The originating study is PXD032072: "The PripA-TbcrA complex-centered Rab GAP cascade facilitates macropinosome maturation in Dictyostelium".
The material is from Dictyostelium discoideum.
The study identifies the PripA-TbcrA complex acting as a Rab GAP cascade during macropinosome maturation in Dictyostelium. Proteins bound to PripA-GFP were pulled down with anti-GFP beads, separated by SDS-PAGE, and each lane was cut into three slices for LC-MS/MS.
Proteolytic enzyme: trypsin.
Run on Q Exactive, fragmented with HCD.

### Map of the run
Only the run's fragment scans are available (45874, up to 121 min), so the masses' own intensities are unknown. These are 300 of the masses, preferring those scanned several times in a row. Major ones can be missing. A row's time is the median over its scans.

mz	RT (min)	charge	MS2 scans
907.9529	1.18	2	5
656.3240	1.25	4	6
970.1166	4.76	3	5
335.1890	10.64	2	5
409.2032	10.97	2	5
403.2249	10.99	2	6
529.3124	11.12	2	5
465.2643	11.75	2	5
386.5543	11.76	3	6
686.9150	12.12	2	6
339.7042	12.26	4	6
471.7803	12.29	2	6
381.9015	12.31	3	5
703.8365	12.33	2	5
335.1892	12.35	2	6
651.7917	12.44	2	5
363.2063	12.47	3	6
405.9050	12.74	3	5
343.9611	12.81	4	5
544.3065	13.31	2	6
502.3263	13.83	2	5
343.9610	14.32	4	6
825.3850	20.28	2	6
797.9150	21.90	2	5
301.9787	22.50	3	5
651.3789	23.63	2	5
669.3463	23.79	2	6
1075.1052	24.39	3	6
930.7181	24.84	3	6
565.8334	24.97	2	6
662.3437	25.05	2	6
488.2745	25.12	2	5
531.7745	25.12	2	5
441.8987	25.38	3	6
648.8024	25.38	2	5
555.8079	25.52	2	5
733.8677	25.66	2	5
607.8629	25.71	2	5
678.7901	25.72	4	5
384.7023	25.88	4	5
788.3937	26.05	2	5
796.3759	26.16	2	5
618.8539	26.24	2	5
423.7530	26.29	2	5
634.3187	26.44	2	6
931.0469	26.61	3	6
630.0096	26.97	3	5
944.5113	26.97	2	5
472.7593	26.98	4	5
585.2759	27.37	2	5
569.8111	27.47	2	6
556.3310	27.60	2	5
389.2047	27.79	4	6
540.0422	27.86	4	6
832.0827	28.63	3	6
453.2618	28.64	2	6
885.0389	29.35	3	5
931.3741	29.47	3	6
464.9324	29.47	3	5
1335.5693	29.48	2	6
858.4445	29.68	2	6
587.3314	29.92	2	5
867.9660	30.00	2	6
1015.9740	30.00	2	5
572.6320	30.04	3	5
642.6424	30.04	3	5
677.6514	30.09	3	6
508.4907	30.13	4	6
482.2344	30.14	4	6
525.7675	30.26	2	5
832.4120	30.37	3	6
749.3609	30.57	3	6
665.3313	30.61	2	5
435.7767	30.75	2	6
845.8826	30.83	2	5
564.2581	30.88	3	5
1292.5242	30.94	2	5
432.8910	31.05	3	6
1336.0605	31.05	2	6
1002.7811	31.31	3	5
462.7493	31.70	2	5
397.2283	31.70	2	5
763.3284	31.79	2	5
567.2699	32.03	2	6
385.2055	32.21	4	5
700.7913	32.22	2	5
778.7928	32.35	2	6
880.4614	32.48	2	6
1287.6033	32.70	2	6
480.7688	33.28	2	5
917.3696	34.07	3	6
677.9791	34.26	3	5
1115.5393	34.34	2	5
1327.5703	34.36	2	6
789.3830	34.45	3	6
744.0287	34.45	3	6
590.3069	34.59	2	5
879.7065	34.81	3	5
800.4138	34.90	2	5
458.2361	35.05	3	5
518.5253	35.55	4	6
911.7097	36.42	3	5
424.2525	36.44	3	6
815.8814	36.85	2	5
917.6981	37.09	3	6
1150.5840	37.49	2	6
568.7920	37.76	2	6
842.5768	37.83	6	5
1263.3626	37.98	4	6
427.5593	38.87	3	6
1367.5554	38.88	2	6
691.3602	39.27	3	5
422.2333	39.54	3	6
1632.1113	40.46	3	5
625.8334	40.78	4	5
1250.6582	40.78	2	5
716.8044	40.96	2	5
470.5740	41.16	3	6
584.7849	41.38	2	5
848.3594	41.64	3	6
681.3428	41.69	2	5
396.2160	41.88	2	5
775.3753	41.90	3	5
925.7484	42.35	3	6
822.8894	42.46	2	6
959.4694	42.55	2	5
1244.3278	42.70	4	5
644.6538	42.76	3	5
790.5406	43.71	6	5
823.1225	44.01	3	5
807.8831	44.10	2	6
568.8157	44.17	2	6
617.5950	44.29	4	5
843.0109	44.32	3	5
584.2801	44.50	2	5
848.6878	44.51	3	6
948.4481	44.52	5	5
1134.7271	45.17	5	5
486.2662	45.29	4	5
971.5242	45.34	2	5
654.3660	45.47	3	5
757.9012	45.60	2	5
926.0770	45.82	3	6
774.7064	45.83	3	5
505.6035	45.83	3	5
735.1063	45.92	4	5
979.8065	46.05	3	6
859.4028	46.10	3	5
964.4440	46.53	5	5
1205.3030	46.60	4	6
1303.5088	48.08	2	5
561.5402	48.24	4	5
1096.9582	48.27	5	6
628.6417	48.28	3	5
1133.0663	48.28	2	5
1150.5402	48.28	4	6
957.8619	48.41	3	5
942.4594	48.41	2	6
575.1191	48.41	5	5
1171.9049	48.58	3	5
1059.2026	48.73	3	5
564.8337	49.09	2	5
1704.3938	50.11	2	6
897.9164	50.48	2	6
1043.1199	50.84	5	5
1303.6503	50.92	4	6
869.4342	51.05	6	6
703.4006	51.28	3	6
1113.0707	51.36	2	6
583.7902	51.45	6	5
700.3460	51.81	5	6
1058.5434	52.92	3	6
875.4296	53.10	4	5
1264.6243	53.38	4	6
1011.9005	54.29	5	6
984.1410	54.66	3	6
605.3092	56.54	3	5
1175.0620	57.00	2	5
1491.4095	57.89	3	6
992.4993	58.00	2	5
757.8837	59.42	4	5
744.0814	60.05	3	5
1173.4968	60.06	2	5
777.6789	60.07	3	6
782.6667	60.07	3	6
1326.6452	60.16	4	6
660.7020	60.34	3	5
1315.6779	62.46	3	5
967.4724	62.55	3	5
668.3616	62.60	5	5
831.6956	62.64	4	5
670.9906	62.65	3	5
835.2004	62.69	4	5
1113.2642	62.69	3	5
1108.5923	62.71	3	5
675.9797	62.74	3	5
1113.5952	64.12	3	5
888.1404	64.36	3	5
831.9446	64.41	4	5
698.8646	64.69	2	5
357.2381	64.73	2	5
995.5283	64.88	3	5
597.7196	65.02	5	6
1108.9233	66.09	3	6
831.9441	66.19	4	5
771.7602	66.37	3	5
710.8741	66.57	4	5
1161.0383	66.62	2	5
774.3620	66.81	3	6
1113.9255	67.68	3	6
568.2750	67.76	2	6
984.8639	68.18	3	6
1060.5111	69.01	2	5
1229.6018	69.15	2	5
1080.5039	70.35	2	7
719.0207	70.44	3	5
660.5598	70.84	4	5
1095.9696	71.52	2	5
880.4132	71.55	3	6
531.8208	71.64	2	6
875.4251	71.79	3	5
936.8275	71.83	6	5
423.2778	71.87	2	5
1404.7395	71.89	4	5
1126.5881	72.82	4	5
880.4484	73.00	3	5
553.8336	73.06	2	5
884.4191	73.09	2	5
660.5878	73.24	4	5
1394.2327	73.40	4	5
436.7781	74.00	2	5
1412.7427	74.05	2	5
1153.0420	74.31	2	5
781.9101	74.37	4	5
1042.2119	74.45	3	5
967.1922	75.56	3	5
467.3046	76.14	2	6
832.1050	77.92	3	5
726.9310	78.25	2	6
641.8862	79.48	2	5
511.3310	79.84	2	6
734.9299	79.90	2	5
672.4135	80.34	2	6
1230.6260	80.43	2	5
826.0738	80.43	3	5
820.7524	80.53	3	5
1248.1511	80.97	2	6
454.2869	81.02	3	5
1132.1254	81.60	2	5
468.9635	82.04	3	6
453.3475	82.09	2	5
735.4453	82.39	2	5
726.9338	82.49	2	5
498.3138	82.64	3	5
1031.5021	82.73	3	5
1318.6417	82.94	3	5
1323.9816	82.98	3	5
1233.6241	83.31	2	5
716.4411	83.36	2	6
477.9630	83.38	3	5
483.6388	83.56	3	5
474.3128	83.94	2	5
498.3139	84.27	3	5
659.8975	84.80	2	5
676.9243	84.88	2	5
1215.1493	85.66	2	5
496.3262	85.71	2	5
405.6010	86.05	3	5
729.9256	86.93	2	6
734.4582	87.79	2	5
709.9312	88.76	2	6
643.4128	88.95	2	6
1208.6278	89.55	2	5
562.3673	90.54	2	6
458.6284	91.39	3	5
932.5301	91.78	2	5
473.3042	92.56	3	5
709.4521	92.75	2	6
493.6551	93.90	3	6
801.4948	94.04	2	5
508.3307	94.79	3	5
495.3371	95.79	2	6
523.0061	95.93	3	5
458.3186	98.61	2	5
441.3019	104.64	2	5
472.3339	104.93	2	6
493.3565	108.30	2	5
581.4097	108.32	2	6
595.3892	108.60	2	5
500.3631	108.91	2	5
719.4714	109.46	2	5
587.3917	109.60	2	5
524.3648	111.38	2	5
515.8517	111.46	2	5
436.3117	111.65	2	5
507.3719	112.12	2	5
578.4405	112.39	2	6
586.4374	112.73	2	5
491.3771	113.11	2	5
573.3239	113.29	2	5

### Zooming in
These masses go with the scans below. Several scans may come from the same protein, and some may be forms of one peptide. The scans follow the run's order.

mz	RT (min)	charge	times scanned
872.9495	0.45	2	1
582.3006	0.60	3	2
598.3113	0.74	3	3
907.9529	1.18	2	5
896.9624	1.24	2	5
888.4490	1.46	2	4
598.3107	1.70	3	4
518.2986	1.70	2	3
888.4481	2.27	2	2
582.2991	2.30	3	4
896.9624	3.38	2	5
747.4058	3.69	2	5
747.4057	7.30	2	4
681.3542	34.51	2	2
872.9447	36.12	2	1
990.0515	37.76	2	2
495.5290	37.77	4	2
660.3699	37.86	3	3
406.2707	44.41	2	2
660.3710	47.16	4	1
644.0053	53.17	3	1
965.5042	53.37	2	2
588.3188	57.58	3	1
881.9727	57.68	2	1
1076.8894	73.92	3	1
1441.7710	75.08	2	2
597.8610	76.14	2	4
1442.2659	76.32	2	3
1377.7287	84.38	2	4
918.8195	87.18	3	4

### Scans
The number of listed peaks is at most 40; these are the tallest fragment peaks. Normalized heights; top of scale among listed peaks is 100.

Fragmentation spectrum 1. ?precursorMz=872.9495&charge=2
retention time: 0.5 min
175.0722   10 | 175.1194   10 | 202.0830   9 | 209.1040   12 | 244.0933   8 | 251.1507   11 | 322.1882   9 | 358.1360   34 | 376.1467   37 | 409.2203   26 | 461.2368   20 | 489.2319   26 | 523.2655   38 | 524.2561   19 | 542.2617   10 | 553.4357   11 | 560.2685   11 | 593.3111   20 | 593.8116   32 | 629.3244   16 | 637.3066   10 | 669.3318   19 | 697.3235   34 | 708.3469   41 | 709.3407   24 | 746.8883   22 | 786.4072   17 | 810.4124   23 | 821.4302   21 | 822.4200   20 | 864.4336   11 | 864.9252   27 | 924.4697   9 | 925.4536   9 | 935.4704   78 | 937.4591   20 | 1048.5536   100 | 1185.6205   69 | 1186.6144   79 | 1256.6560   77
Potential peptides: {"SSSNIAHLNLANNSFR": 0.99}
Source protein: Leucine-rich repeat-containing protein (DDB_G0293920, Q54B43)
What each peak is: y1 +R (175.1194); y2 +F (322.1882); y3 +S (409.2203); y4 +N (523.2655); y5 +N (637.3066); y6 +A (708.3469); y7 +L (821.4302); y8 +N (935.4704); y9 +L (1048.5536); y10 +H (1185.6205); y10²⁺ (593.3111); y11 +A (1256.6560); b2 +SS (175.0722); b4 +SN (376.1467); b5 +I (489.2319); b6 +A (560.2685); b7 +H (697.3235); b8 +L (810.4124); b3-H2O (244.0933); b4-H2O (358.1360); b6-H2O (542.2617); a5 (461.2368); a7 (669.3318); parent-NH3²⁺ (864.4336); int. SN (202.0830); int. AH (209.1040); int. HL (251.1507); y10 isotope (1186.6144)

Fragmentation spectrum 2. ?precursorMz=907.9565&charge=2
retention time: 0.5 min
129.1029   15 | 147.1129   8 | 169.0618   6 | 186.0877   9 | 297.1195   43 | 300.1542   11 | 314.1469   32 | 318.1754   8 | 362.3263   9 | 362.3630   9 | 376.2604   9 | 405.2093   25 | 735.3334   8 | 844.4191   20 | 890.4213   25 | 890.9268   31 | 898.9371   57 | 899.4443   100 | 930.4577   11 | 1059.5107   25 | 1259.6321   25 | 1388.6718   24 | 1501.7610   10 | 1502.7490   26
Potential peptides: {"QGQLESLEYINLSGNK plus a sodium ion in place of a proton (+21.982 Da), site not determined": 0.90}
Source protein: Leucine-rich repeat-containing protein (DDB_G0293920, Q54B43)
What each peak is: y1 +K (147.1129); y3 +GN (318.1754); y4 +S (405.2093); y9 (1059.5107); y11 +SL (1259.6321); y12 +E (1388.6718); y13 +L (1501.7610); b2 +QG (186.0877); b3 +Q (314.1469); y1-H2O (129.1029); b2-NH3 (169.0618); b3-NH3 (297.1195); parent-H2O²⁺ (898.9371); parent-NH3²⁺ (899.4443)

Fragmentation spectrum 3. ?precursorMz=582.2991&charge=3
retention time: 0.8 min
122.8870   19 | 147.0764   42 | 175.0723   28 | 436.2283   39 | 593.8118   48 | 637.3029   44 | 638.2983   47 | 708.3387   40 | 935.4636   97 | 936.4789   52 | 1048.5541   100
The same neutral mass as scan 1, at another charge and at about the same time. The peaks in common include that scan's b2, y5, y6, y8 and y9.
Potential peptides: {"SSSNIAHLNLANNSFR": 0.90}
Source protein: Leucine-rich repeat-containing protein (DDB_G0293920, Q54B43)
What each peak is: y5 (637.3029); y6 +A (708.3387); y8 +NL (935.4636); y9 +L (1048.5541); b2 +SS (175.0723); a2 (147.0764); int. NIAH (436.2283)

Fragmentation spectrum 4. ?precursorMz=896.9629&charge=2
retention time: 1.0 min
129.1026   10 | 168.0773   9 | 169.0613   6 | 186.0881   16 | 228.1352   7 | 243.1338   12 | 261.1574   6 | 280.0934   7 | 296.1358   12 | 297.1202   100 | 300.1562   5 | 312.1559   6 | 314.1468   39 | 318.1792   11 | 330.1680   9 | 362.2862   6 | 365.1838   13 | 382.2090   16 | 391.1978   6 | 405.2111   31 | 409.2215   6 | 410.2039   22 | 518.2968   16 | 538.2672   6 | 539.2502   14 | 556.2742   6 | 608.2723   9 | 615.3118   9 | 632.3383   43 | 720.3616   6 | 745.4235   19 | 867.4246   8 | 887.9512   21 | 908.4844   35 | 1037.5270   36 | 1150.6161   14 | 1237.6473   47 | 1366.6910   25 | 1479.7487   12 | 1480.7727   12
Against scan 2, the neutral mass is about 21.99 Da lighter. Recurring here: that scan's b2, b3, y3 and y4. Shifted by that mass: scan 2's y9 to 1037.5270, y11 to 1237.6473, y12 to 1366.6910.
Potential peptides: {"QGQLESLEYINLSGNK": 0.99}
Source protein: Leucine-rich repeat-containing protein (DDB_G0293920, Q54B43)
What each peak is: y2 +NK (261.1574); y3 +G (318.1792); y4 +S (405.2111); y5 +L (518.2968); y6 +N (632.3383); y7 +I (745.4235); y8 +Y (908.4844); y9 +E (1037.5270); y10 +L (1150.6161); y11 +S (1237.6473); y12 +E (1366.6910); b2 +QG (186.0881); b3 +Q (314.1468); b5 +LE (556.2742); y1-H2O (129.1026); y6-NH3 (615.3118); b2-H2O (168.0773); b2-NH3 (169.0613); b3-H2O (296.1358); b3-NH3 (297.1202); b4-H2O (409.2215); b4-NH3 (410.2039); b5-H2O (538.2672); b5-NH3 (539.2502); b8-H2O (867.4246); parent-H2O²⁺ (887.9512); int. IN (228.1352); int. LE (243.1338); int. LES-H2O (312.1559); int. LES (330.1680); int. YIN (391.1978)

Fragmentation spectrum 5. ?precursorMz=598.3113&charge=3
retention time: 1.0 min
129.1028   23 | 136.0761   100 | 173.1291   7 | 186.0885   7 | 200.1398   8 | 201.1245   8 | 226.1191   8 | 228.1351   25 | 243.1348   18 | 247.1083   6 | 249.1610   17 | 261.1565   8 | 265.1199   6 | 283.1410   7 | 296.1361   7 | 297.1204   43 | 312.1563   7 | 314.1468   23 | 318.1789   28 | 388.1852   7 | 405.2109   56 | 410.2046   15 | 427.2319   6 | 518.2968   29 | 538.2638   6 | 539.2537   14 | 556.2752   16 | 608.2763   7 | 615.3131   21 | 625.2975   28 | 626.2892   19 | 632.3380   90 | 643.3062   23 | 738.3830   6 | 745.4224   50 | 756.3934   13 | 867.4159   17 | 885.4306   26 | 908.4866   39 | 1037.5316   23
Same neutral mass as scan 4, in a different charge state and at about the same time. Shared peaks include scan 4's y2, y3, y4, y5, y6, y7, y8 and y9.
Potential peptides: {"QGQLESLEYINLSGNK": 0.99}
Source protein: Leucine-rich repeat-containing protein (DDB_G0293920, Q54B43)
What each peak is: y2 +NK (261.1565); y3 +G (318.1789); y4 +S (405.2109); y5 +L (518.2968); y6 +N (632.3380); y7 +I (745.4224); y8 +Y (908.4866); y9 +E (1037.5316); b2 +QG (186.0885); b3 +Q (314.1468); b4 +L (427.2319); b5 +E (556.2752); b6 +S (643.3062); b7 +L (756.3934); b8 +E (885.4306); y1-H2O (129.1028); y4-NH3 (388.1852); y6-NH3 (615.3131); b3-H2O (296.1361); b3-NH3 (297.1204); b4-NH3 (410.2046); b5-H2O (538.2638); b5-NH3 (539.2537); b6-H2O (625.2975); b7-H2O (738.3830); b8-H2O (867.4159); int. SL-CO (173.1291); int. IN-CO (200.1398); int. SL (201.1245); int. IN (228.1351); int. LE (243.1348); imm(Y) (136.0761)

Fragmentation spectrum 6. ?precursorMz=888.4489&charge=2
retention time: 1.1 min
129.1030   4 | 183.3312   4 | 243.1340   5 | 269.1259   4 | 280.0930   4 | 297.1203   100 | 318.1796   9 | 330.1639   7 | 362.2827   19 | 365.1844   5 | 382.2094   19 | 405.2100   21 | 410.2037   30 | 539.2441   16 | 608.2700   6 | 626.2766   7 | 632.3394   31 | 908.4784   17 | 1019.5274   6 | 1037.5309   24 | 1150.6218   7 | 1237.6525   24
Against scan 4, this peptide measures about 17.03 Da lighter. Shared peaks include scan 4's y3, y4, y6, y8, y9, y10 and y11. Shifted by that mass: scan 4's b3 to 297.1203, b5 to 539.2441.
Potential peptides: {"(pyro)-QGQLESLEYINLSGNK": 0.99}
Source protein: Leucine-rich repeat-containing protein (DDB_G0293920, Q54B43)
What each peak is: y3 +GNK (318.1796); y4 +S (405.2100); y6 +NL (632.3394); y8 +YI (908.4784); y9 +E (1037.5309); y10 +L (1150.6218); y11 +S (1237.6525); b3 +(pyro)-QGQ (297.1203); b4 +L (410.2037); b5 +E (539.2441); b6 +S (626.2766); y1-H2O (129.1030); y9-H2O (1019.5274); b3-NH3 (280.0930); b6-H2O (608.2700); a3 (269.1259); a4 (382.2094); int. LE (243.1340)

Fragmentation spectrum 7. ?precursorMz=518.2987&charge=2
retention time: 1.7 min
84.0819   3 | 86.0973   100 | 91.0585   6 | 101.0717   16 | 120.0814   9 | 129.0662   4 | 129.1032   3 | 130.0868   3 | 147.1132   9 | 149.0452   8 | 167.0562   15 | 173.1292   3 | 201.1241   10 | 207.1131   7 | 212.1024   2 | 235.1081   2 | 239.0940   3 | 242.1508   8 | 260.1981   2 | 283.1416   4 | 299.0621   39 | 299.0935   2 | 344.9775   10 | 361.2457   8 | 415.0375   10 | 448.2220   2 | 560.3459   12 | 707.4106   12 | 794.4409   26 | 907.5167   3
Potential peptides: {"GALSFAQTIK": 0.99}
Source protein: Leucine-rich repeat-containing protein (DDB_G0293920, Q54B43)
What each peak is: y1 +K (147.1132); y2 +I (260.1981); y3 +T (361.2457); y5 +AQ (560.3459); y6 +F (707.4106); y7 +S (794.4409); b2 +GA (129.0662); b3 +L (242.1508); y1-H2O (129.1032); y1-NH3 (130.0868); a2 (101.0717); int. LS-CO (173.1292); int. LS (201.1241); int. SF-CO (207.1131); int. SF (235.1081); int. FAQT (448.2220); imm(K-NH3) (84.0819); imm(L/I) (86.0973); imm(F) (120.0814)

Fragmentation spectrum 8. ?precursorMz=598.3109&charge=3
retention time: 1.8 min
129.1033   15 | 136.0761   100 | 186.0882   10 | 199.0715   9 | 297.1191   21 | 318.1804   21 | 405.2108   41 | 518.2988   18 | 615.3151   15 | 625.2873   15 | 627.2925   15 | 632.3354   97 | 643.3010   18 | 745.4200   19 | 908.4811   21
Same neutral mass as scan 4, at another charge. Shared peaks include scan 4's b2, y3, y4, y5, y6, y7 and y8.
Potential peptides: {"QGQLESLEYINLSGNK": 0.99}
Source protein: Leucine-rich repeat-containing protein (DDB_G0293920, Q54B43)
What each peak is: y3 +GNK (318.1804); y4 +S (405.2108); y5 +L (518.2988); y6 +N (632.3354); y7 +I (745.4200); y8 +Y (908.4811); b2 +QG (186.0882); b6 (643.3010); y1-H2O (129.1033); y6-NH3 (615.3151); b3-NH3 (297.1191); b6-H2O (625.2873); imm(Y) (136.0761)

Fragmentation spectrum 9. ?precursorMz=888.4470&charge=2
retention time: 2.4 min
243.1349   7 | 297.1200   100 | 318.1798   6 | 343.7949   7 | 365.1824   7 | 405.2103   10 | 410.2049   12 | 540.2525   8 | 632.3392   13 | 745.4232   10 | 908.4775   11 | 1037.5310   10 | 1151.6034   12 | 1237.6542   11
Same precursor as scan 6. Shared peaks include that scan's b3, b4, y3, y4, y6, y9 and y11.
Potential peptides: {"(pyro)-QGQLESLEYINLSGNK": 0.99}
Source protein: Leucine-rich repeat-containing protein (DDB_G0293920, Q54B43)
What each peak is: y3 +GNK (318.1798); y4 +S (405.2103); y6 +NL (632.3392); y7 +I (745.4232); y9 +EY (1037.5310); y11 +SL (1237.6542); b3 +(pyro)-QGQ (297.1200); b4 +L (410.2049); int. LE (243.1349)

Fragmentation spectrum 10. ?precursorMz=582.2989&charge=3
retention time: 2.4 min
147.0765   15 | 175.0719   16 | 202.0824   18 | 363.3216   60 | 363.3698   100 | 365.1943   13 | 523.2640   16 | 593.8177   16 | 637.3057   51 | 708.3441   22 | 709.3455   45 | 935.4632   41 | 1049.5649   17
Same precursor as scan 3, but 2 min later. Recurring here: scan 3's b2, y5, y6 and y8.
Potential peptides: {"SSSNIAHLNLANNSFR": 0.90}
Source protein: Leucine-rich repeat-containing protein (DDB_G0293920, Q54B43)
What each peak is: y4 (523.2640); y5 +N (637.3057); y6 +A (708.3441); y8 +NL (935.4632); b2 +SS (175.0719); a2 (147.0765); int. HLN (365.1943)

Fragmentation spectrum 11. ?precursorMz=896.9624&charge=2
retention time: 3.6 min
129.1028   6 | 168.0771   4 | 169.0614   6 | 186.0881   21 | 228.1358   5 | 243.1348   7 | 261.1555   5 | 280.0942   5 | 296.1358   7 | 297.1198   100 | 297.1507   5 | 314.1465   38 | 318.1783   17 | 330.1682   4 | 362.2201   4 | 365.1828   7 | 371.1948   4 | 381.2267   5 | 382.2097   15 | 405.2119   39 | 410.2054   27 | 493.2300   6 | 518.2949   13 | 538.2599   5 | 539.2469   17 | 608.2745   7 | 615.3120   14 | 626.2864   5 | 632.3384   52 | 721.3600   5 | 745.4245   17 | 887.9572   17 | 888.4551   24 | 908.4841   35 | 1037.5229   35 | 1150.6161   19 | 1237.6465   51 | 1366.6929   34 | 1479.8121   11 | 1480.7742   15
Same neutral mass as scan 8, in a different charge state, but 2 min later. The peaks in common include scan 8's b2, y3, y4, y5, y6, y7 and y8.
Potential peptides: {"QGQLESLEYINLSGNK": 0.99}
Source protein: Leucine-rich repeat-containing protein (DDB_G0293920, Q54B43)
What each peak is: y2 +NK (261.1555); y3 +G (318.1783); y4 +S (405.2119); y5 +L (518.2949); y6 +N (632.3384); y7 +I (745.4245); y8 +Y (908.4841); y9 +E (1037.5229); y10 +L (1150.6161); y11 +S (1237.6465); y12 +E (1366.6929); b2 +QG (186.0881); b3 +Q (314.1465); y1-H2O (129.1028); y6-NH3 (615.3120); b2-H2O (168.0771); b2-NH3 (169.0614); b3-H2O (296.1358); b3-NH3 (297.1198); b4-NH3 (410.2054); b5-H2O (538.2599); b5-NH3 (539.2469); b6-NH3 (626.2864); parent-H2O²⁺ (887.9572); parent-NH3²⁺ (888.4551); int. IN (228.1358); int. LE (243.1348); int. LES (330.1682); int. QLE (371.1948); int. SLEY (493.2300)

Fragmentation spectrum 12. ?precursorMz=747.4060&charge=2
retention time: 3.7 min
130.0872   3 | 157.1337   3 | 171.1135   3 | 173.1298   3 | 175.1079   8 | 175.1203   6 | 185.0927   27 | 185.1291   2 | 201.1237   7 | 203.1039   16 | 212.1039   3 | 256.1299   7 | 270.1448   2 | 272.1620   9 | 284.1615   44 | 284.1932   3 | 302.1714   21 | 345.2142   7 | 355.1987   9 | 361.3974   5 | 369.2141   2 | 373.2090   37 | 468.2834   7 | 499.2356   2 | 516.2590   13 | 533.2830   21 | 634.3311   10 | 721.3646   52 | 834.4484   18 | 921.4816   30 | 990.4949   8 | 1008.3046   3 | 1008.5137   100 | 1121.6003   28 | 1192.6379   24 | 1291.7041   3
Potential peptides: {"TTVAISSISTPNFR": 0.99}
Source protein: Leucine-rich repeat-containing protein (DDB_G0293920, Q54B43)
What each peak is: y1 +R (175.1203); y4 +PNF (533.2830); y5 +T (634.3311); y6 +S (721.3646); y7 +I (834.4484); y8 +S (921.4816); y9 +S (1008.5137); y10 +I (1121.6003); y11 +A (1192.6379); y12 +V (1291.7041); b2 +TT (203.1039); b3 +V (302.1714); b4 +A (373.2090); y4-NH3 (516.2590); y9-H2O (990.4949); b2-H2O (185.0927); b3-H2O (284.1615); b4-H2O (355.1987); b5-H2O (468.2834); a2 (175.1079); a4 (345.2142); int. AI-CO (157.1337); int. VA (171.1135); int. TV-CO (173.1298); int. AI (185.1291); int. TV (201.1237); int. PN (212.1039); int. TVA (272.1620)

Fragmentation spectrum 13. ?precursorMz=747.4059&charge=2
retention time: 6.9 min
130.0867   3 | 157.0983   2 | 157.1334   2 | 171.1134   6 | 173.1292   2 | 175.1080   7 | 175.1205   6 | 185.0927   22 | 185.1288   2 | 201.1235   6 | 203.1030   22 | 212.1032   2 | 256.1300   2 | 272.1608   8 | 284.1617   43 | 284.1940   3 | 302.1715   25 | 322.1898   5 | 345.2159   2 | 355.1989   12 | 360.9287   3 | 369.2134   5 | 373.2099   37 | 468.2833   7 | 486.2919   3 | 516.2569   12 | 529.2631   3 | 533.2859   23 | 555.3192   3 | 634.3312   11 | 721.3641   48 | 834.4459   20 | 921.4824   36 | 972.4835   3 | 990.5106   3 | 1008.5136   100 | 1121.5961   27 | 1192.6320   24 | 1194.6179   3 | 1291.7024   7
The same precursor as scan 12, but 3 min later. Recurring here: that scan's y5, y6, y7, y8, y9, y10, y11 and y12.
Potential peptides: {"TTVAISSISTPNFR": 0.99}
Source protein: Leucine-rich repeat-containing protein (DDB_G0293920, Q54B43)
What each peak is: y1 +R (175.1205); y2 +F (322.1898); y4 +PN (533.2859); y5 +T (634.3312); y6 +S (721.3641); y7 +I (834.4459); y8 +S (921.4824); y9 +S (1008.5136); y10 +I (1121.5961); y11 +A (1192.6320); y12 +V (1291.7024); b2 +TT (203.1030); b3 +V (302.1715); b4 +A (373.2099); b5 +I (486.2919); y4-NH3 (516.2569); y9-H2O (990.5106); b2-H2O (185.0927); b3-H2O (284.1617); b4-H2O (355.1989); b5-H2O (468.2833); b6-H2O (555.3192); a2 (175.1080); a4 (345.2159); int. AI-CO (157.1334); int. VA (171.1134); int. TV-CO (173.1292); int. AI (185.1288); int. TV (201.1235); int. PN (212.1032); int. TVA (272.1608)

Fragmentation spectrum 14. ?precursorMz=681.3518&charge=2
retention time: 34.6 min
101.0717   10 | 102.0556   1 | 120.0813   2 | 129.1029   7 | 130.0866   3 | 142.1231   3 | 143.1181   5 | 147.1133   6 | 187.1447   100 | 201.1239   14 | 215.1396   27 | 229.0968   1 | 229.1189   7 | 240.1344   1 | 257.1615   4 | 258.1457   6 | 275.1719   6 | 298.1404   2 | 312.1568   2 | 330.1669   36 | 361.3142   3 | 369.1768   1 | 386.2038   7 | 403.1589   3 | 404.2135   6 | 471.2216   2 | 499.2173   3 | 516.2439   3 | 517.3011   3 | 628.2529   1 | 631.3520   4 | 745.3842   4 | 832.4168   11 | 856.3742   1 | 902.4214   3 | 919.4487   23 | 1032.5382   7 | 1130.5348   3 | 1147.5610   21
Potential peptides: {"TLDLSSNNLEQK": 0.99}
Source protein: Leucine-rich repeat-containing protein (DDB_G0293920, Q54B43)
What each peak is: y1 +K (147.1133); y2 +Q (275.1719); y3 +E (404.2135); y4 +L (517.3011); y6 +NN (745.3842); y7 +S (832.4168); y8 +S (919.4487); y9 +L (1032.5382); y10 +D (1147.5610); b2 +TL (215.1396); b3 +D (330.1669); y1-H2O (129.1029); y1-NH3 (130.0866); y2-H2O (257.1615); y2-NH3 (258.1457); y3-H2O (386.2038); y8-NH3 (902.4214); y10-NH3 (1130.5348); b3-H2O (312.1568); a2 (187.1447); int. LS (201.1239); int. LD (229.1189); int. SSNN (403.1589); int. NNLE (471.2216); imm(Q) (101.0717); imm(E) (102.0556)

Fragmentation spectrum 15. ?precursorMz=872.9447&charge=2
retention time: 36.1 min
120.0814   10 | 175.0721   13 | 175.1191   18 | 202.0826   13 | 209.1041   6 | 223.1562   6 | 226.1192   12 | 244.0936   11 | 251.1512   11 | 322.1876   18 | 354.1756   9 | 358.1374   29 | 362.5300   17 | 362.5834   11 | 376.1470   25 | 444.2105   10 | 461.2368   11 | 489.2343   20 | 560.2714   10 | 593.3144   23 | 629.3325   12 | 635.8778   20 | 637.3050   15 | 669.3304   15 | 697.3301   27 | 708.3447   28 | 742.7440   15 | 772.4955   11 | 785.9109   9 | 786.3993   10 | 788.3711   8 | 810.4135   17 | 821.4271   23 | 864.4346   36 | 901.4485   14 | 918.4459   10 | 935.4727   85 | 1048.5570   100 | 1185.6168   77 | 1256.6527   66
Same neutral mass as scan 10, at another charge, but 34 min later. Shared peaks include scan 10's b2, y5, y6 and y8.
Potential peptides: {"SSSNIAHLNLANNSFR": 0.99}
Source protein: Leucine-rich repeat-containing protein (DDB_G0293920, Q54B43)
What each peak is: y1 +R (175.1191); y2 +F (322.1876); y5 +NNS (637.3050); y6 +A (708.3447); y7 +L (821.4271); y8 +N (935.4727); y9 +L (1048.5570); y10 +H (1185.6168); y10²⁺ (593.3144); y11 +A (1256.6527); y14²⁺ +SNI (785.9109); b2 +SS (175.0721); b4 +SN (376.1470); b5 +I (489.2343); b6 +A (560.2714); b7 +H (697.3301); b8 +L (810.4135); y8-NH3 (918.4459); b3-H2O (244.0936); b4-H2O (358.1374); a5 (461.2368); a7 (669.3304); parent-NH3²⁺ (864.4346); int. SN (202.0826); int. AH (209.1041); int. HL-CO (223.1562); int. HL (251.1512); imm(F) (120.0814)

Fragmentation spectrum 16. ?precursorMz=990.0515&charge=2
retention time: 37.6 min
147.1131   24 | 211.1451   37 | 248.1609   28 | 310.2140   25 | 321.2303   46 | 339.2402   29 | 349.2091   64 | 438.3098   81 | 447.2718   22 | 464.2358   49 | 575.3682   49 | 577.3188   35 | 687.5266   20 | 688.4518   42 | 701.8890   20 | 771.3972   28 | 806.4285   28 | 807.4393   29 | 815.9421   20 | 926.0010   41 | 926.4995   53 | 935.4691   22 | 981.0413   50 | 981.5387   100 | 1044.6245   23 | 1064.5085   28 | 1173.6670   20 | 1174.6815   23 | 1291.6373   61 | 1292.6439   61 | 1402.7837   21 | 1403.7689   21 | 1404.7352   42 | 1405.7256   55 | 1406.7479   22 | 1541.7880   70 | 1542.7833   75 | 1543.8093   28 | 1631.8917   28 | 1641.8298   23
Potential peptides: {"KPLVHINLEETQLDTTK": 0.99}
Source protein: Leucine-rich repeat-containing protein (DDB_G0293920, Q54B43)
What each peak is: y1 +K (147.1131); y2 +T (248.1609); y3 +T (349.2091); y4 +D (464.2358); y5 +L (577.3188); y7 +TQ (806.4285); y8 +E (935.4691); y9 +E (1064.5085); y11 +NL (1291.6373); y12 +I (1404.7352); y13 +H (1541.7880); y13²⁺ (771.3972); y16²⁺ +PLV (926.0010); b3 +KPL (339.2402); b4 +V (438.3098); b5 +H (575.3682); b6 +I (688.4518); b9 +NLE (1044.6245); b10 +E (1173.6670); b12 +TQ (1402.7837); b12²⁺ (701.8890); b14²⁺ +LD (815.9421); b3-H2O (321.2303); b14-NH3²⁺ (807.4393); parent-H2O²⁺ (981.0413); parent-NH3²⁺ (981.5387); int. PL (211.1451); int. PLV (310.2140); int. PLVH (447.2718); y16²⁺ isotope (926.4995); y11 isotope (1292.6439); y13 isotope (1542.7833)

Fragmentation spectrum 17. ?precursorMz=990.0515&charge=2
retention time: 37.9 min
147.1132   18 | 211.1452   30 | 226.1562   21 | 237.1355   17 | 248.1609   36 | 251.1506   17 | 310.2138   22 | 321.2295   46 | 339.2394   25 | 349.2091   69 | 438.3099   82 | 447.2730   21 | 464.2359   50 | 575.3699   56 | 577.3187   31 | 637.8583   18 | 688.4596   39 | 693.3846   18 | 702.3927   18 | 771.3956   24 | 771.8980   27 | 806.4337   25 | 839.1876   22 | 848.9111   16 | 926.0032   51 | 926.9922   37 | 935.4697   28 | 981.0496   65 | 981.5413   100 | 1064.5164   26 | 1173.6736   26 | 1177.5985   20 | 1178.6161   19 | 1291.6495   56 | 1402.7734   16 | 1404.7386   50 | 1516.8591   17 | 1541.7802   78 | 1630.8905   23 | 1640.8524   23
The same precursor as scan 16 and at about the same time. Shared peaks include that scan's y7, y8, y9, y11, y12, y13, y13²⁺ and y16²⁺.
Potential peptides: {"KPLVHINLEETQLDTTK": 0.99}
Source protein: Leucine-rich repeat-containing protein (DDB_G0293920, Q54B43)
What each peak is: y1 +K (147.1132); y2 +T (248.1609); y3 +T (349.2091); y4 +D (464.2359); y5 +L (577.3187); y7 +TQ (806.4337); y8 +E (935.4697); y9 +E (1064.5164); y10 +L (1177.5985); y11 +N (1291.6495); y12 +I (1404.7386); y13 +H (1541.7802); y13²⁺ (771.3956); y14 +V (1640.8524); y16²⁺ +PL (926.0032); b2 +KP (226.1562); b3 +L (339.2394); b4 +V (438.3099); b5 +H (575.3699); b6 +I (688.4596); b10 (1173.6736); b11²⁺ +T (637.8583); b12 +Q (1402.7734); b14 +LD (1630.8905); b3-H2O (321.2295); b12-NH3²⁺ (693.3846); parent-H2O²⁺ (981.0496); parent-NH3²⁺ (981.5413); int. PL (211.1452); int. VH (237.1355); int. HI (251.1506); int. PLV (310.2138); int. PLVH (447.2730); y13²⁺ isotope (771.8980)

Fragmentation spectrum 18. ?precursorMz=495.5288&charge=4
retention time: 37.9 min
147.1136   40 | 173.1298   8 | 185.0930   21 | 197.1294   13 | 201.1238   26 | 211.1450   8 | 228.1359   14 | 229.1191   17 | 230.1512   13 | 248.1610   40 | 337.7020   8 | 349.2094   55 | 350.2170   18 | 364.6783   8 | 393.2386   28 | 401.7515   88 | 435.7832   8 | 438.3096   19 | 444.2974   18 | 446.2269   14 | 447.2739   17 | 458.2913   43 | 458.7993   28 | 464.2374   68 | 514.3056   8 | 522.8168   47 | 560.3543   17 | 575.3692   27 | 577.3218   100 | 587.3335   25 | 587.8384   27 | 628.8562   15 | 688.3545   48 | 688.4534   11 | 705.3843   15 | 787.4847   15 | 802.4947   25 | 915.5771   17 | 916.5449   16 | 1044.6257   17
The same neutral mass as scan 16, in a different charge state and at about the same time. Shared peaks include that scan's b5, b6, b9, y1, y2, y3, y4 and y5.
Potential peptides: {"KPLVHINLEETQLDTTK": 0.99}
Source protein: Leucine-rich repeat-containing protein (DDB_G0293920, Q54B43)
What each peak is: y1 +K (147.1136); y2 +T (248.1610); y3 +T (349.2094); y4 +D (464.2374); y5 +L (577.3218); y6 +Q (705.3843); b4 (438.3096); b5 +H (575.3692); b6 +I (688.4534); b7 +N (802.4947); b7²⁺ (401.7515); b8 +L (915.5771); b8²⁺ (458.2913); b9 +E (1044.6257); b9²⁺ (522.8168); b10²⁺ +E (587.3335); y2-H2O (230.1512); y4-H2O (446.2269); y6-NH3 (688.3545); b4-NH3²⁺ (211.1450); b7-NH3²⁺ (393.2386); b9-NH3²⁺ (514.3056); b11-H2O²⁺ (628.8562); int. LD-CO (201.1238); int. IN (228.1359); int. LD (229.1191); int. PLVH (447.2739); int. PLVHI (560.3543); b10²⁺ isotope (587.8384)

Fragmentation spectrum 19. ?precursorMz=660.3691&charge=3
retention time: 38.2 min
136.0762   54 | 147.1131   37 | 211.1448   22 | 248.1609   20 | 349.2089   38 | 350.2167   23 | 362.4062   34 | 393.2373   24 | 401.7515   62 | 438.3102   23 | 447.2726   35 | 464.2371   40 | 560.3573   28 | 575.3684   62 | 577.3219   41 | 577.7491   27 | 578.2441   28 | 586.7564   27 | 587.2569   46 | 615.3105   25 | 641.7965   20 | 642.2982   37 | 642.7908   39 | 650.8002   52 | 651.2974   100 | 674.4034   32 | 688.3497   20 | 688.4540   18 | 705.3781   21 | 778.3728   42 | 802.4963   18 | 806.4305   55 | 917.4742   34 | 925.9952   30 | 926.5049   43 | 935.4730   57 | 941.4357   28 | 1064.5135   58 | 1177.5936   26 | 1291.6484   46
Same neutral mass as scan 18, at another charge and at about the same time. Recurring here: scan 18's b7, b7²⁺, y1, y2, y3, y4, y5 and y6.
Potential peptides: {"KPLVHINLEETQLDTTK": 0.99}
Source protein: Leucine-rich repeat-containing protein (DDB_G0293920, Q54B43)
What each peak is: y1 +K (147.1131); y2 +T (248.1609); y3 +T (349.2089); y4 +D (464.2371); y5 +L (577.3219); y6 +Q (705.3781); y7 +T (806.4305); y8 +E (935.4730); y9 +E (1064.5135); y10 +L (1177.5936); y11 +N (1291.6484); y16²⁺ (925.9952); b4 (438.3102); b5 +H (575.3684); b6 +I (688.4540); b7 +N (802.4963); b7²⁺ (401.7515); y6-NH3 (688.3497); b4-NH3²⁺ (211.1448); b7-NH3²⁺ (393.2373); int. PLVH (447.2726); int. PLVHI (560.3573); int. PLVHIN (674.4034); y16²⁺ isotope (926.5049)

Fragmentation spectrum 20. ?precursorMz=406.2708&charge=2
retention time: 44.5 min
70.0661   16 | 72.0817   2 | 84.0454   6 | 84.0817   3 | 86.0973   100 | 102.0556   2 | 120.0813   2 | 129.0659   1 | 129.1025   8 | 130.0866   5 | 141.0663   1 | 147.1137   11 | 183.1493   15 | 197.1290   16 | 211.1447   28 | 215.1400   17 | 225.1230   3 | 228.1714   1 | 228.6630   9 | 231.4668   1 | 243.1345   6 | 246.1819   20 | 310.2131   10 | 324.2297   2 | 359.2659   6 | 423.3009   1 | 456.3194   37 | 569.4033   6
Potential peptides: {"ELLPLVK": 0.98}
Source protein: Leucine-rich repeat-containing protein (DDB_G0293920, Q54B43) (or a close relative)
What each peak is: y1 +K (147.1137); y2 +V (246.1819); y3 +L (359.2659); y4 +P (456.3194); y4²⁺ (228.6630); y5 +L (569.4033); b2 +EL (243.1345); y1-H2O (129.1025); y1-NH3 (130.0866); y2-H2O (228.1714); b2-H2O (225.1230); a1 (102.0556); a2 (215.1400); int. LP-CO (183.1493); int. LP (211.1447); int. PLV (310.2131); int. LLP (324.2297); int. LPLV (423.3009); imm(P) (70.0661); imm(V) (72.0817); imm(E-H2O) (84.0454); imm(K-NH3) (84.0817); imm(L/I) (86.0973)

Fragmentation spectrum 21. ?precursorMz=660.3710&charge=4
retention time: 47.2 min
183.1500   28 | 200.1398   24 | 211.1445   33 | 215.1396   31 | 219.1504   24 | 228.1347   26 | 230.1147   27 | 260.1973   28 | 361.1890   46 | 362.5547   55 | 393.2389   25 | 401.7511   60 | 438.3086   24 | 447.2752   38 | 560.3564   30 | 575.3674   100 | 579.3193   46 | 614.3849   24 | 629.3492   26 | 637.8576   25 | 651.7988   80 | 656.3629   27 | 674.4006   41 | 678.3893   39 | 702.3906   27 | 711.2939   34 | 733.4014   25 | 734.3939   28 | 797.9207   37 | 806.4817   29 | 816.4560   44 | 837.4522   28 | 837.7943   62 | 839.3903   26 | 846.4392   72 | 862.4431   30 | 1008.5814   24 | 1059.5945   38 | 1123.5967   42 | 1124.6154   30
Relative to scan 16, this peptide measures about 659.37 Da heavier. Shared peaks include scan 16's b4 and b5. Moved by the same mass: scan 16's y1 to 806.4817 (y7 here), y3 to 1008.5814 (y9 here), y4 to 1123.5967 (y10 here).
Potential peptides: {"KPLVHINLEETQLDTTKVTM(ox)ALK": 0.99}
Source protein: Leucine-rich repeat-containing protein (DDB_G0293920, Q54B43)
What each peak is: y2 +LK (260.1973); y5 +TM(ox)A (579.3193); y6 +V (678.3893); y7 +K (806.4817); y9 +TT (1008.5814); y10 +D (1123.5967); y13²⁺ +TQL (733.4014); y14²⁺ +E (797.9207); y15²⁺ +E (862.4431); y19³⁺ (734.3939); y22³⁺ +PLV (837.4522); b4 (438.3086); b5 +H (575.3674); b7²⁺ +IN (401.7511); b11²⁺ (637.8576); y6-CH4SO (614.3849); b4-NH3²⁺ (211.1445); b7-NH3²⁺ (393.2389); b11-NH3²⁺ (629.3492); int. IN-CO (200.1398); int. IN (228.1347); int. TQ (230.1147); int. PLVH (447.2752); int. PLVHI (560.3564); int. PLVHIN (674.4006); y22³⁺ isotope (837.7943)

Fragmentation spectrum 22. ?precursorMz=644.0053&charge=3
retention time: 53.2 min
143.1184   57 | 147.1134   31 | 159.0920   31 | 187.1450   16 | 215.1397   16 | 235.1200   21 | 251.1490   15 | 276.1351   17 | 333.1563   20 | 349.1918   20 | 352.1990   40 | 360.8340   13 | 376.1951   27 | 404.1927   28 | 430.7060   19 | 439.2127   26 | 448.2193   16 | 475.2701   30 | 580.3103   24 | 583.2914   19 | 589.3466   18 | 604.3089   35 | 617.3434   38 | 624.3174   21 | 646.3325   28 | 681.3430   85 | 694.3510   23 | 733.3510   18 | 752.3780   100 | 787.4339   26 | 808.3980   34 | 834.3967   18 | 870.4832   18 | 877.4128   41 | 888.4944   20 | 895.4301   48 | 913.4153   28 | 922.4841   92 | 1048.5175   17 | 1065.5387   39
Potential peptides: {"TLHLDNNSLGLAGFQAMK": 0.99}
Source protein: Leucine-rich repeat-containing protein (DDB_G0293920, Q54B43)
What each peak is: y1 +K (147.1134); y3 +AM (349.1918); y5 +FQ (624.3174); y6 +G (681.3430); y7 +A (752.3780); y9 +GL (922.4841); b2 +TL (215.1397); b3 +H (352.1990); b5 +LD (580.3103); b6 +N (694.3510); b7 +N (808.3980); b8 +S (895.4301); b8²⁺ (448.2193); b10 +LG (1065.5387); b8-H2O (877.4128); b8-H2O²⁺ (439.2127); b10-NH3 (1048.5175); a2 (187.1450); int. LH (251.1490); int. FQ (276.1351); int. GFQ (333.1563); int. AGFQ (404.1927)

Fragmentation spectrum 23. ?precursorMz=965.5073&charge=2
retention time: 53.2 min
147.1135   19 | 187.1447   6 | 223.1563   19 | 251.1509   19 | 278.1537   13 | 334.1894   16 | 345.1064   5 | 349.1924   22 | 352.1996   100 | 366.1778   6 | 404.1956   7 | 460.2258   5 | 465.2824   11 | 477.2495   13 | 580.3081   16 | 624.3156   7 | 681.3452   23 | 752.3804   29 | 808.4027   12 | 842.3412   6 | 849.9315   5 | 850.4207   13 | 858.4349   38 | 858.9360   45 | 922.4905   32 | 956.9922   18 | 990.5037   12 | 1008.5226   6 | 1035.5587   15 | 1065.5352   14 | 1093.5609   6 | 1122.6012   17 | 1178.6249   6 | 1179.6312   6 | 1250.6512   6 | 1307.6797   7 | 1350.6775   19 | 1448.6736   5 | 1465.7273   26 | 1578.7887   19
The same neutral mass as scan 22, at another charge and at about the same time. Recurring here: that scan's b7, b10, y1, y3, y5, y6, y7 and y9.
Potential peptides: {"TLHLDNNSLGLAGFQAMK": 0.99}
Source protein: Leucine-rich repeat-containing protein (DDB_G0293920, Q54B43)
What each peak is: y1 +K (147.1135); y2 +M (278.1537); y3 +A (349.1924); y4 +Q (477.2495); y5 +F (624.3156); y6 +G (681.3452); y7 +A (752.3804); y9 +GL (922.4905); y10 +L (1035.5587); y11 +S (1122.6012); y13 +NN (1350.6775); y14 +D (1465.7273); y15 +L (1578.7887); y16²⁺ +H (858.4349); b3 +TLH (352.1996); b4 +L (465.2824); b5 +D (580.3081); b7 +NN (808.4027); b9 +SL (1008.5226); b10 +G (1065.5352); b11 +L (1178.6249); y4-NH3 (460.2258); y14-NH3 (1448.6736); y16-NH3²⁺ (849.9315); b3-H2O (334.1894); b9-H2O (990.5037); a2 (187.1447); parent-NH3²⁺ (956.9922); int. LH-CO (223.1563); int. LH (251.1509); int. HLD (366.1778); int. AGFQ (404.1956); y16²⁺ isotope (858.9360); b11 isotope (1179.6312)

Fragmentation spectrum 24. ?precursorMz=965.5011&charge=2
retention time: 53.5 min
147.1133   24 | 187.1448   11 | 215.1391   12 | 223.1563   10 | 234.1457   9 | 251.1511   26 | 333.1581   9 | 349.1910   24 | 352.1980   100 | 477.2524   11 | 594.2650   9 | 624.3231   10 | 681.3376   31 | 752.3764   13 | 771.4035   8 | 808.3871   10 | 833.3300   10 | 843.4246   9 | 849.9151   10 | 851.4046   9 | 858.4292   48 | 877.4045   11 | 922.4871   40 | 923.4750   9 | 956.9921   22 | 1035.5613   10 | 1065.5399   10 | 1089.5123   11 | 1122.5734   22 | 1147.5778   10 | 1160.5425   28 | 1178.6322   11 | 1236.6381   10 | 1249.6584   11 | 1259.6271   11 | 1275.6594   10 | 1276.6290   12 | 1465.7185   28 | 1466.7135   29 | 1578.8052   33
Same neutral mass as scan 22, in a different charge state and at about the same time. Recurring here: that scan's b7, b10, y1, y3, y5, y6, y7 and y9.
Potential peptides: {"TLHLDNNSLGLAGFQAMK": 0.99}
Source protein: Leucine-rich repeat-containing protein (DDB_G0293920, Q54B43)
What each peak is: y1 +K (147.1133); y3 +AM (349.1910); y4 +Q (477.2524); y5 +F (624.3231); y6 +G (681.3376); y7 +A (752.3764); y9 +GL (922.4871); y10 +L (1035.5613); y12 +NS (1236.6381); y14 +DN (1465.7185); y15 +L (1578.8052); y16²⁺ +H (858.4292); b2 +TL (215.1391); b3 +H (352.1980); b7 (808.3871); b10 +SLG (1065.5399); b11 +L (1178.6322); b12 +A (1249.6584); y16-NH3²⁺ (849.9151); b8-H2O (877.4045); a2 (187.1448); parent-NH3²⁺ (956.9921); int. LH-CO (223.1563); int. LH (251.1511); int. GFQ (333.1581); y14 isotope (1466.7135)

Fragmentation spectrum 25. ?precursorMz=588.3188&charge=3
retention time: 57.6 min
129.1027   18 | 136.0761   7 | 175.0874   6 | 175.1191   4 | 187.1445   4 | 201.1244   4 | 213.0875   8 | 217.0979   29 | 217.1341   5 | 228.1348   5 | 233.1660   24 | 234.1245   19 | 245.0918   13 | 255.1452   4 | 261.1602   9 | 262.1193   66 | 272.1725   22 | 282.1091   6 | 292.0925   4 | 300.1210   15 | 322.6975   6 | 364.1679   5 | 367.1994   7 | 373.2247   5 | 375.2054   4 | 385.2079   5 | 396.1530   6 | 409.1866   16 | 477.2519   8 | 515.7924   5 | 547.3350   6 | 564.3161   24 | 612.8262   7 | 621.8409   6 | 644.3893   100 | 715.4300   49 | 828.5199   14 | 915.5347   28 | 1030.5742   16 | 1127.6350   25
Potential peptides: {"FNFINPDSIAPFKPR": 0.99}
Source protein: TPR repeat-containing protein (DDB_G0279237, Q54X32)
What each peak is: y1 +R (175.1191); y2 +P (272.1725); y4 +FK (547.3350); y5 +P (644.3893); y5²⁺ (322.6975); y6 +A (715.4300); y7 +I (828.5199); y8 +S (915.5347); y9 +D (1030.5742); y9²⁺ (515.7924); y10 +P (1127.6350); y10²⁺ (564.3161); b2 +FN (262.1193); b3 +F (409.1866); y2-NH3 (255.1452); y11-NH3²⁺ (612.8262); b2-NH3 (245.0918); a2 (234.1245); int. SI (201.1244); int. PD (213.0875); int. IN (228.1348); int. FI-CO (233.1660); int. FI (261.1602); int. PDS-H2O (282.1091); int. PDS (300.1210); int. PFK (373.2247); int. NFI (375.2054)

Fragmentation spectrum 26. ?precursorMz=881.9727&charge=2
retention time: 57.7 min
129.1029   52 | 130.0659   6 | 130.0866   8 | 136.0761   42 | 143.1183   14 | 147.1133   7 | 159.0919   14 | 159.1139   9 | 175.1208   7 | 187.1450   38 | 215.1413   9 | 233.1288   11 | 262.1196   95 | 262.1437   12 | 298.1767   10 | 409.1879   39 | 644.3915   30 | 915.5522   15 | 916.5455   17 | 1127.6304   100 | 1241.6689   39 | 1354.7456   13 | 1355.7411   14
The same neutral mass as scan 25, in a different charge state and at about the same time. Recurring here: that scan's b2, b3, y1, y5, y8 and y10.
Potential peptides: {"FNFINPDSIAPFKPR": 0.99}
Source protein: TPR repeat-containing protein (DDB_G0279237, Q54X32)
What each peak is: y1 +R (175.1208); y5 (644.3915); y8 +SIA (915.5522); y10 +PD (1127.6304); y11 +N (1241.6689); y12 +I (1354.7456); b2 +FN (262.1196); b3 +F (409.1879); y12 isotope (1355.7411)

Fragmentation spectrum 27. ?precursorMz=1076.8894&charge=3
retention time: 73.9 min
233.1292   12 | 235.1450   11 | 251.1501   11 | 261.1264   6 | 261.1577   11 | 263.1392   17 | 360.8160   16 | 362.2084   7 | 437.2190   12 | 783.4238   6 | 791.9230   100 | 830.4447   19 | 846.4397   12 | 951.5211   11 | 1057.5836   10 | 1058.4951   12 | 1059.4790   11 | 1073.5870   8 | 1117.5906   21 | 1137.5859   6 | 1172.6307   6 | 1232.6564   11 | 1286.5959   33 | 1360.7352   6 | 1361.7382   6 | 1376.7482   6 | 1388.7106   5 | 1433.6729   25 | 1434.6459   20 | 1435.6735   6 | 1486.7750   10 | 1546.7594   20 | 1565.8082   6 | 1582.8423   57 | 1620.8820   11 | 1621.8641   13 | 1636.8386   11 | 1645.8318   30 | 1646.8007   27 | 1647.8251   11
Potential peptides: {"HLPYETTTDLDFLVPPGLTPIESSETLNK at M+1": 0.90}
Source protein: TPR repeat-containing protein (DDB_G0279237, Q54X32)
What each peak is: y2 +NK (261.1577); y10 (1117.5906); y13 +GLT (1388.7106); y15 +PP (1582.8423); y15²⁺ (791.9230); b2 +HL (251.1501); b9 (1058.4951); b11 +LD (1286.5959); b12 +F (1433.6729); b13 +L (1546.7594); b14 +V (1645.8318); y15-NH3 (1565.8082); y15-NH3²⁺ (783.4238); int. PY-CO (233.1292); int. PY (261.1264)

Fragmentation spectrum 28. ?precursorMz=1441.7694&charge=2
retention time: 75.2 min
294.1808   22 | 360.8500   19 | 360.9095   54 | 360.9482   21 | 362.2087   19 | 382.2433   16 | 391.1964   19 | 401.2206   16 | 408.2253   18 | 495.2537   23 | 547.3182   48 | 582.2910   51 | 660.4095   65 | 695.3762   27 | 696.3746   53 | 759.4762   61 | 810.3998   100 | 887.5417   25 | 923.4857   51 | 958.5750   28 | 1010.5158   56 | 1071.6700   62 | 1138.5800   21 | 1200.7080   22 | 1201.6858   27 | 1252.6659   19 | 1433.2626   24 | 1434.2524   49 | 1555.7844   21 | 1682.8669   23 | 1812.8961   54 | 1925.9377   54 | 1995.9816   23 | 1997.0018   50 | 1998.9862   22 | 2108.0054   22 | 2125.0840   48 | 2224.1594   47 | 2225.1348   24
Potential peptides: {"KGITFIVQALEENSTLQSIDLSSNFK": 0.99}
Source protein: Leucine-rich repeat-containing protein (DDB_G0293920, Q54B43)
What each peak is: y2 +FK (294.1808); y3 +N (408.2253); y4 +S (495.2537); y5 +S (582.2910); y6 +L (695.3762); y7 +D (810.3998); y8 +I (923.4857); y9 +S (1010.5158); y10 +Q (1138.5800); y18 (1995.9816); b5 (547.3182); b6 +I (660.4095); b7 +V (759.4762); b8 +Q (887.5417); b9 +A (958.5750); b10 +L (1071.6700); b11 +E (1200.7080); y3-NH3 (391.1964); b4-H2O (382.2433); parent-NH3²⁺ (1433.2626); int. ITF (362.2087); y18 isotope (1997.0018)

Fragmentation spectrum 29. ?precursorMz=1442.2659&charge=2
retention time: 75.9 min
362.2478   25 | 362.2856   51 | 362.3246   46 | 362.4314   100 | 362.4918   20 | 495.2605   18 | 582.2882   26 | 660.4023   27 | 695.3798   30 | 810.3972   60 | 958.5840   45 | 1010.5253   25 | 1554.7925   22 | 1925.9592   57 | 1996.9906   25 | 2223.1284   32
Potential peptides: {"KGITFIVQALEEN(deam)STLQSIDLSSNFK": 0.45, "KGITFIVQALEENSTLQ(deam)SIDLSSNFK": 0.30, "something unlisted": 0.25}
The site of the modification is ambiguous.
Source protein: Leucine-rich repeat-containing protein (DDB_G0293920, Q54B43), if the peptide is right
What each peak is (top candidate): y4 (495.2605); y5 +S (582.2882); y6 +L (695.3798); y7 +D (810.3972); y9 +SI (1010.5253); y14 (1554.7925); y17 +LEE (1925.9592); y18 +A (1996.9906); b6 (660.4023); b9 +VQA (958.5840)

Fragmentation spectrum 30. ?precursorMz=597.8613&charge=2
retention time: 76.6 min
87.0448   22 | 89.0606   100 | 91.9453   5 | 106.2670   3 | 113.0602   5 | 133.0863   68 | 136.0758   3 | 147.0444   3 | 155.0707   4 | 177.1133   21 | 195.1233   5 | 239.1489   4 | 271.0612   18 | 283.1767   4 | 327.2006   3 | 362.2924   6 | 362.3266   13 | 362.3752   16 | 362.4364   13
Potential peptides: no peptide assigned

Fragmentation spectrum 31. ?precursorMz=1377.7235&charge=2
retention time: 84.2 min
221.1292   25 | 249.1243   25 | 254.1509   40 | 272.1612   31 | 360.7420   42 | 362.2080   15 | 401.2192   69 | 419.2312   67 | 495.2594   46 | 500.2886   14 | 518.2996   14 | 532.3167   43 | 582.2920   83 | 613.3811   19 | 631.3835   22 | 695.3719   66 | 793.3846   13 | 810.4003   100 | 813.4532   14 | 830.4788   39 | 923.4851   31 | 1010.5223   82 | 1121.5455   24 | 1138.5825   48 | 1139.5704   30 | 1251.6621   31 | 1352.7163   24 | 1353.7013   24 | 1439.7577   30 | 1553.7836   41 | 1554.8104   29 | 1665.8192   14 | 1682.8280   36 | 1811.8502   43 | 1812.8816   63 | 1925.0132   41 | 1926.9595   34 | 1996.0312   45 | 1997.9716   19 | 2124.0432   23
Against scan 28, this peptide measures about 128.09 Da lighter. Shared peaks include scan 28's y4, y5, y6, y7, y8, y9 and y10. Shifted by that mass: scan 28's b5 to 419.2312 (b4 here), b6 to 532.3167 (b5 here), b7 to 631.3835 (b6 here), b9 to 830.4788 (b8 here).
Potential peptides: {"GITFIVQALEENSTLQSIDLSSNFK": 0.99}
Source protein: Leucine-rich repeat-containing protein (DDB_G0293920, Q54B43)
What each peak is: y4 (495.2594); y5 +S (582.2920); y6 +L (695.3719); y7 +D (810.4003); y8 +I (923.4851); y9 +S (1010.5223); y10 +Q (1138.5825); y11 +L (1251.6621); y12 +T (1352.7163); y13 +S (1439.7577); y14 +N (1553.7836); y15 +E (1682.8280); y16 +E (1811.8502); y19 +QAL (2124.0432); b3 +GIT (272.1612); b4 +F (419.2312); b5 +I (532.3167); b6 +V (631.3835); b8 +QA (830.4788); y7-NH3 (793.3846); y10-NH3 (1121.5455); y15-NH3 (1665.8192); b3-H2O (254.1509); b4-H2O (401.2192); b6-H2O (613.3811); b8-NH3 (813.4532); int. TF-CO (221.1292); int. TF (249.1243); int. ITF (362.2080)

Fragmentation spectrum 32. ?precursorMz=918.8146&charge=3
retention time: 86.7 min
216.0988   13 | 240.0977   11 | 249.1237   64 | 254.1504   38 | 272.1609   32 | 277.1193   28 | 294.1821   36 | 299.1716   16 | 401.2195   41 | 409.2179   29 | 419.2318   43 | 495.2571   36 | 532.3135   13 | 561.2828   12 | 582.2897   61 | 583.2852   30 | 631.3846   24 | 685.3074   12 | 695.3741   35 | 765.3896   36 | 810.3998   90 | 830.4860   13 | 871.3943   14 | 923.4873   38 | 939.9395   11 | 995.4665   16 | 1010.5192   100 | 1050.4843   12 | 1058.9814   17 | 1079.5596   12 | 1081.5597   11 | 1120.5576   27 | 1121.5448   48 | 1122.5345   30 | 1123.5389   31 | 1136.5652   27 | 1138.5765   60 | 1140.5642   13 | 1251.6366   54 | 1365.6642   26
The same neutral mass as scan 31, at another charge, but 2 min later. The peaks in common include scan 31's b8, y4, y5, y6, y7, y8, y9 and y10.
Potential peptides: {"GITFIVQALEENSTLQSIDLSSNFK": 0.99}
Source protein: Leucine-rich repeat-containing protein (DDB_G0293920, Q54B43)
What each peak is: y2 +FK (294.1821); y4 +SN (495.2571); y5 +S (582.2897); y6 +L (695.3741); y7 +D (810.3998); y8 +I (923.4873); y9 +S (1010.5192); y10 +Q (1138.5765); b3 +GIT (272.1609); b4 +F (419.2318); b5 +I (532.3135); b6 +V (631.3846); b8 +QA (830.4860); y10-H2O (1120.5576); y10-NH3 (1121.5448); y10-NH3²⁺ (561.2828); b3-H2O (254.1504); b4-H2O (401.2195); int. QS (216.0988); int. TF (249.1237); int. VQA (299.1716)

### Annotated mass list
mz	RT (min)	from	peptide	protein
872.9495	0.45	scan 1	SSSNIAHLNLANNSFR	Leucine-rich repeat-containing protein (Q54B43)
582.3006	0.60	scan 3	SSSNIAHLNLANNSFR	Leucine-rich repeat-containing protein (Q54B43)
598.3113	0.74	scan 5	QGQLESLEYINLSGNK	Leucine-rich repeat-containing protein (Q54B43)
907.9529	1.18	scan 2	QGQLESLEYINLSGNK plus a sodium ion in place of a proton (+21.982 Da), site not determined	Leucine-rich repeat-containing protein (Q54B43)
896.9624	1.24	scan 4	QGQLESLEYINLSGNK	Leucine-rich repeat-containing protein (Q54B43)
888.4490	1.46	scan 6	(pyro)-QGQLESLEYINLSGNK	Leucine-rich repeat-containing protein (Q54B43)
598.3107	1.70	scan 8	QGQLESLEYINLSGNK	Leucine-rich repeat-containing protein (Q54B43)
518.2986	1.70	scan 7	GALSFAQTIK	Leucine-rich repeat-containing protein (Q54B43)
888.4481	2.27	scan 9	(pyro)-QGQLESLEYINLSGNK	Leucine-rich repeat-containing protein (Q54B43)
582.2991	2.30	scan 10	SSSNIAHLNLANNSFR	Leucine-rich repeat-containing protein (Q54B43)
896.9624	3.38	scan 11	QGQLESLEYINLSGNK	Leucine-rich repeat-containing protein (Q54B43)
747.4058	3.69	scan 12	TTVAISSISTPNFR	Leucine-rich repeat-containing protein (Q54B43)
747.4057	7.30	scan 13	TTVAISSISTPNFR	Leucine-rich repeat-containing protein (Q54B43)
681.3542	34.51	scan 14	TLDLSSNNLEQK	Leucine-rich repeat-containing protein (Q54B43)
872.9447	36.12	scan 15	SSSNIAHLNLANNSFR	Leucine-rich repeat-containing protein (Q54B43)
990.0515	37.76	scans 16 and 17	KPLVHINLEETQLDTTK	Leucine-rich repeat-containing protein (Q54B43)
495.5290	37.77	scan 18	KPLVHINLEETQLDTTK	Leucine-rich repeat-containing protein (Q54B43)
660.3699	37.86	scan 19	KPLVHINLEETQLDTTK	Leucine-rich repeat-containing protein (Q54B43)
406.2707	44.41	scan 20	ELLPLVK	Leucine-rich repeat-containing protein (Q54B43) (or a close relative)
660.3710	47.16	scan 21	KPLVHINLEETQLDTTKVTM(ox)ALK	Leucine-rich repeat-containing protein (Q54B43)
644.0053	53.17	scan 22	TLHLDNNSLGLAGFQAMK	Leucine-rich repeat-containing protein (Q54B43)
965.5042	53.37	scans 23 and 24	TLHLDNNSLGLAGFQAMK	Leucine-rich repeat-containing protein (Q54B43)
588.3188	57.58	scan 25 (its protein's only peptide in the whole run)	FNFINPDSIAPFKPR	TPR repeat-containing protein (Q54X32) (rests on one peptide)
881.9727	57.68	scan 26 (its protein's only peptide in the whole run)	FNFINPDSIAPFKPR	TPR repeat-containing protein (Q54X32) (rests on one peptide)
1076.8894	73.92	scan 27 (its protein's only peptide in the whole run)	HLPYETTTDLDFLVPPGLTPIESSETLNK at M+1	TPR repeat-containing protein (Q54X32) (rests on one peptide)
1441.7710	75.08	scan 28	KGITFIVQALEENSTLQSIDLSSNFK	Leucine-rich repeat-containing protein (Q54B43)
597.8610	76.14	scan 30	probably an ethoxylated polymer, in a series with steps of C2H4O	-
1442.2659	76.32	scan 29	KGITFIVQALEEN(deam)STLQSIDLSSNFK (only a guess)	Leucine-rich repeat-containing protein (Q54B43), if the peptide is right
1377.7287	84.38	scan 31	GITFIVQALEENSTLQSIDLSSNFK	Leucine-rich repeat-containing protein (Q54B43)
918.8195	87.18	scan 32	GITFIVQALEENSTLQSIDLSSNFK	Leucine-rich repeat-containing protein (Q54B43)

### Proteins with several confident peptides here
- Scans 1, 2, 3, 4, 5, 6, 7, 8, 9, 10, 11, 12, 13, 14, 15, 16, 17, 18, 19, 20, 21, 22, 23, 24, 28, 31 and 32: 11 peptides of Leucine-rich repeat-containing protein (DDB_G0293920, Q54B43). These scans cover residues 364-402, 453-490, 492-517, 557-563, 601-618 and 684-697 of its 861 residues. 1 of the peptides could also come from a close relative. Scan 29 may belong here too.
- Scans 25, 26 and 27: 2 peptides of TPR repeat-containing protein (DDB_G0279237, Q54X32). These scans cover residues 110-153 of its 976 residues.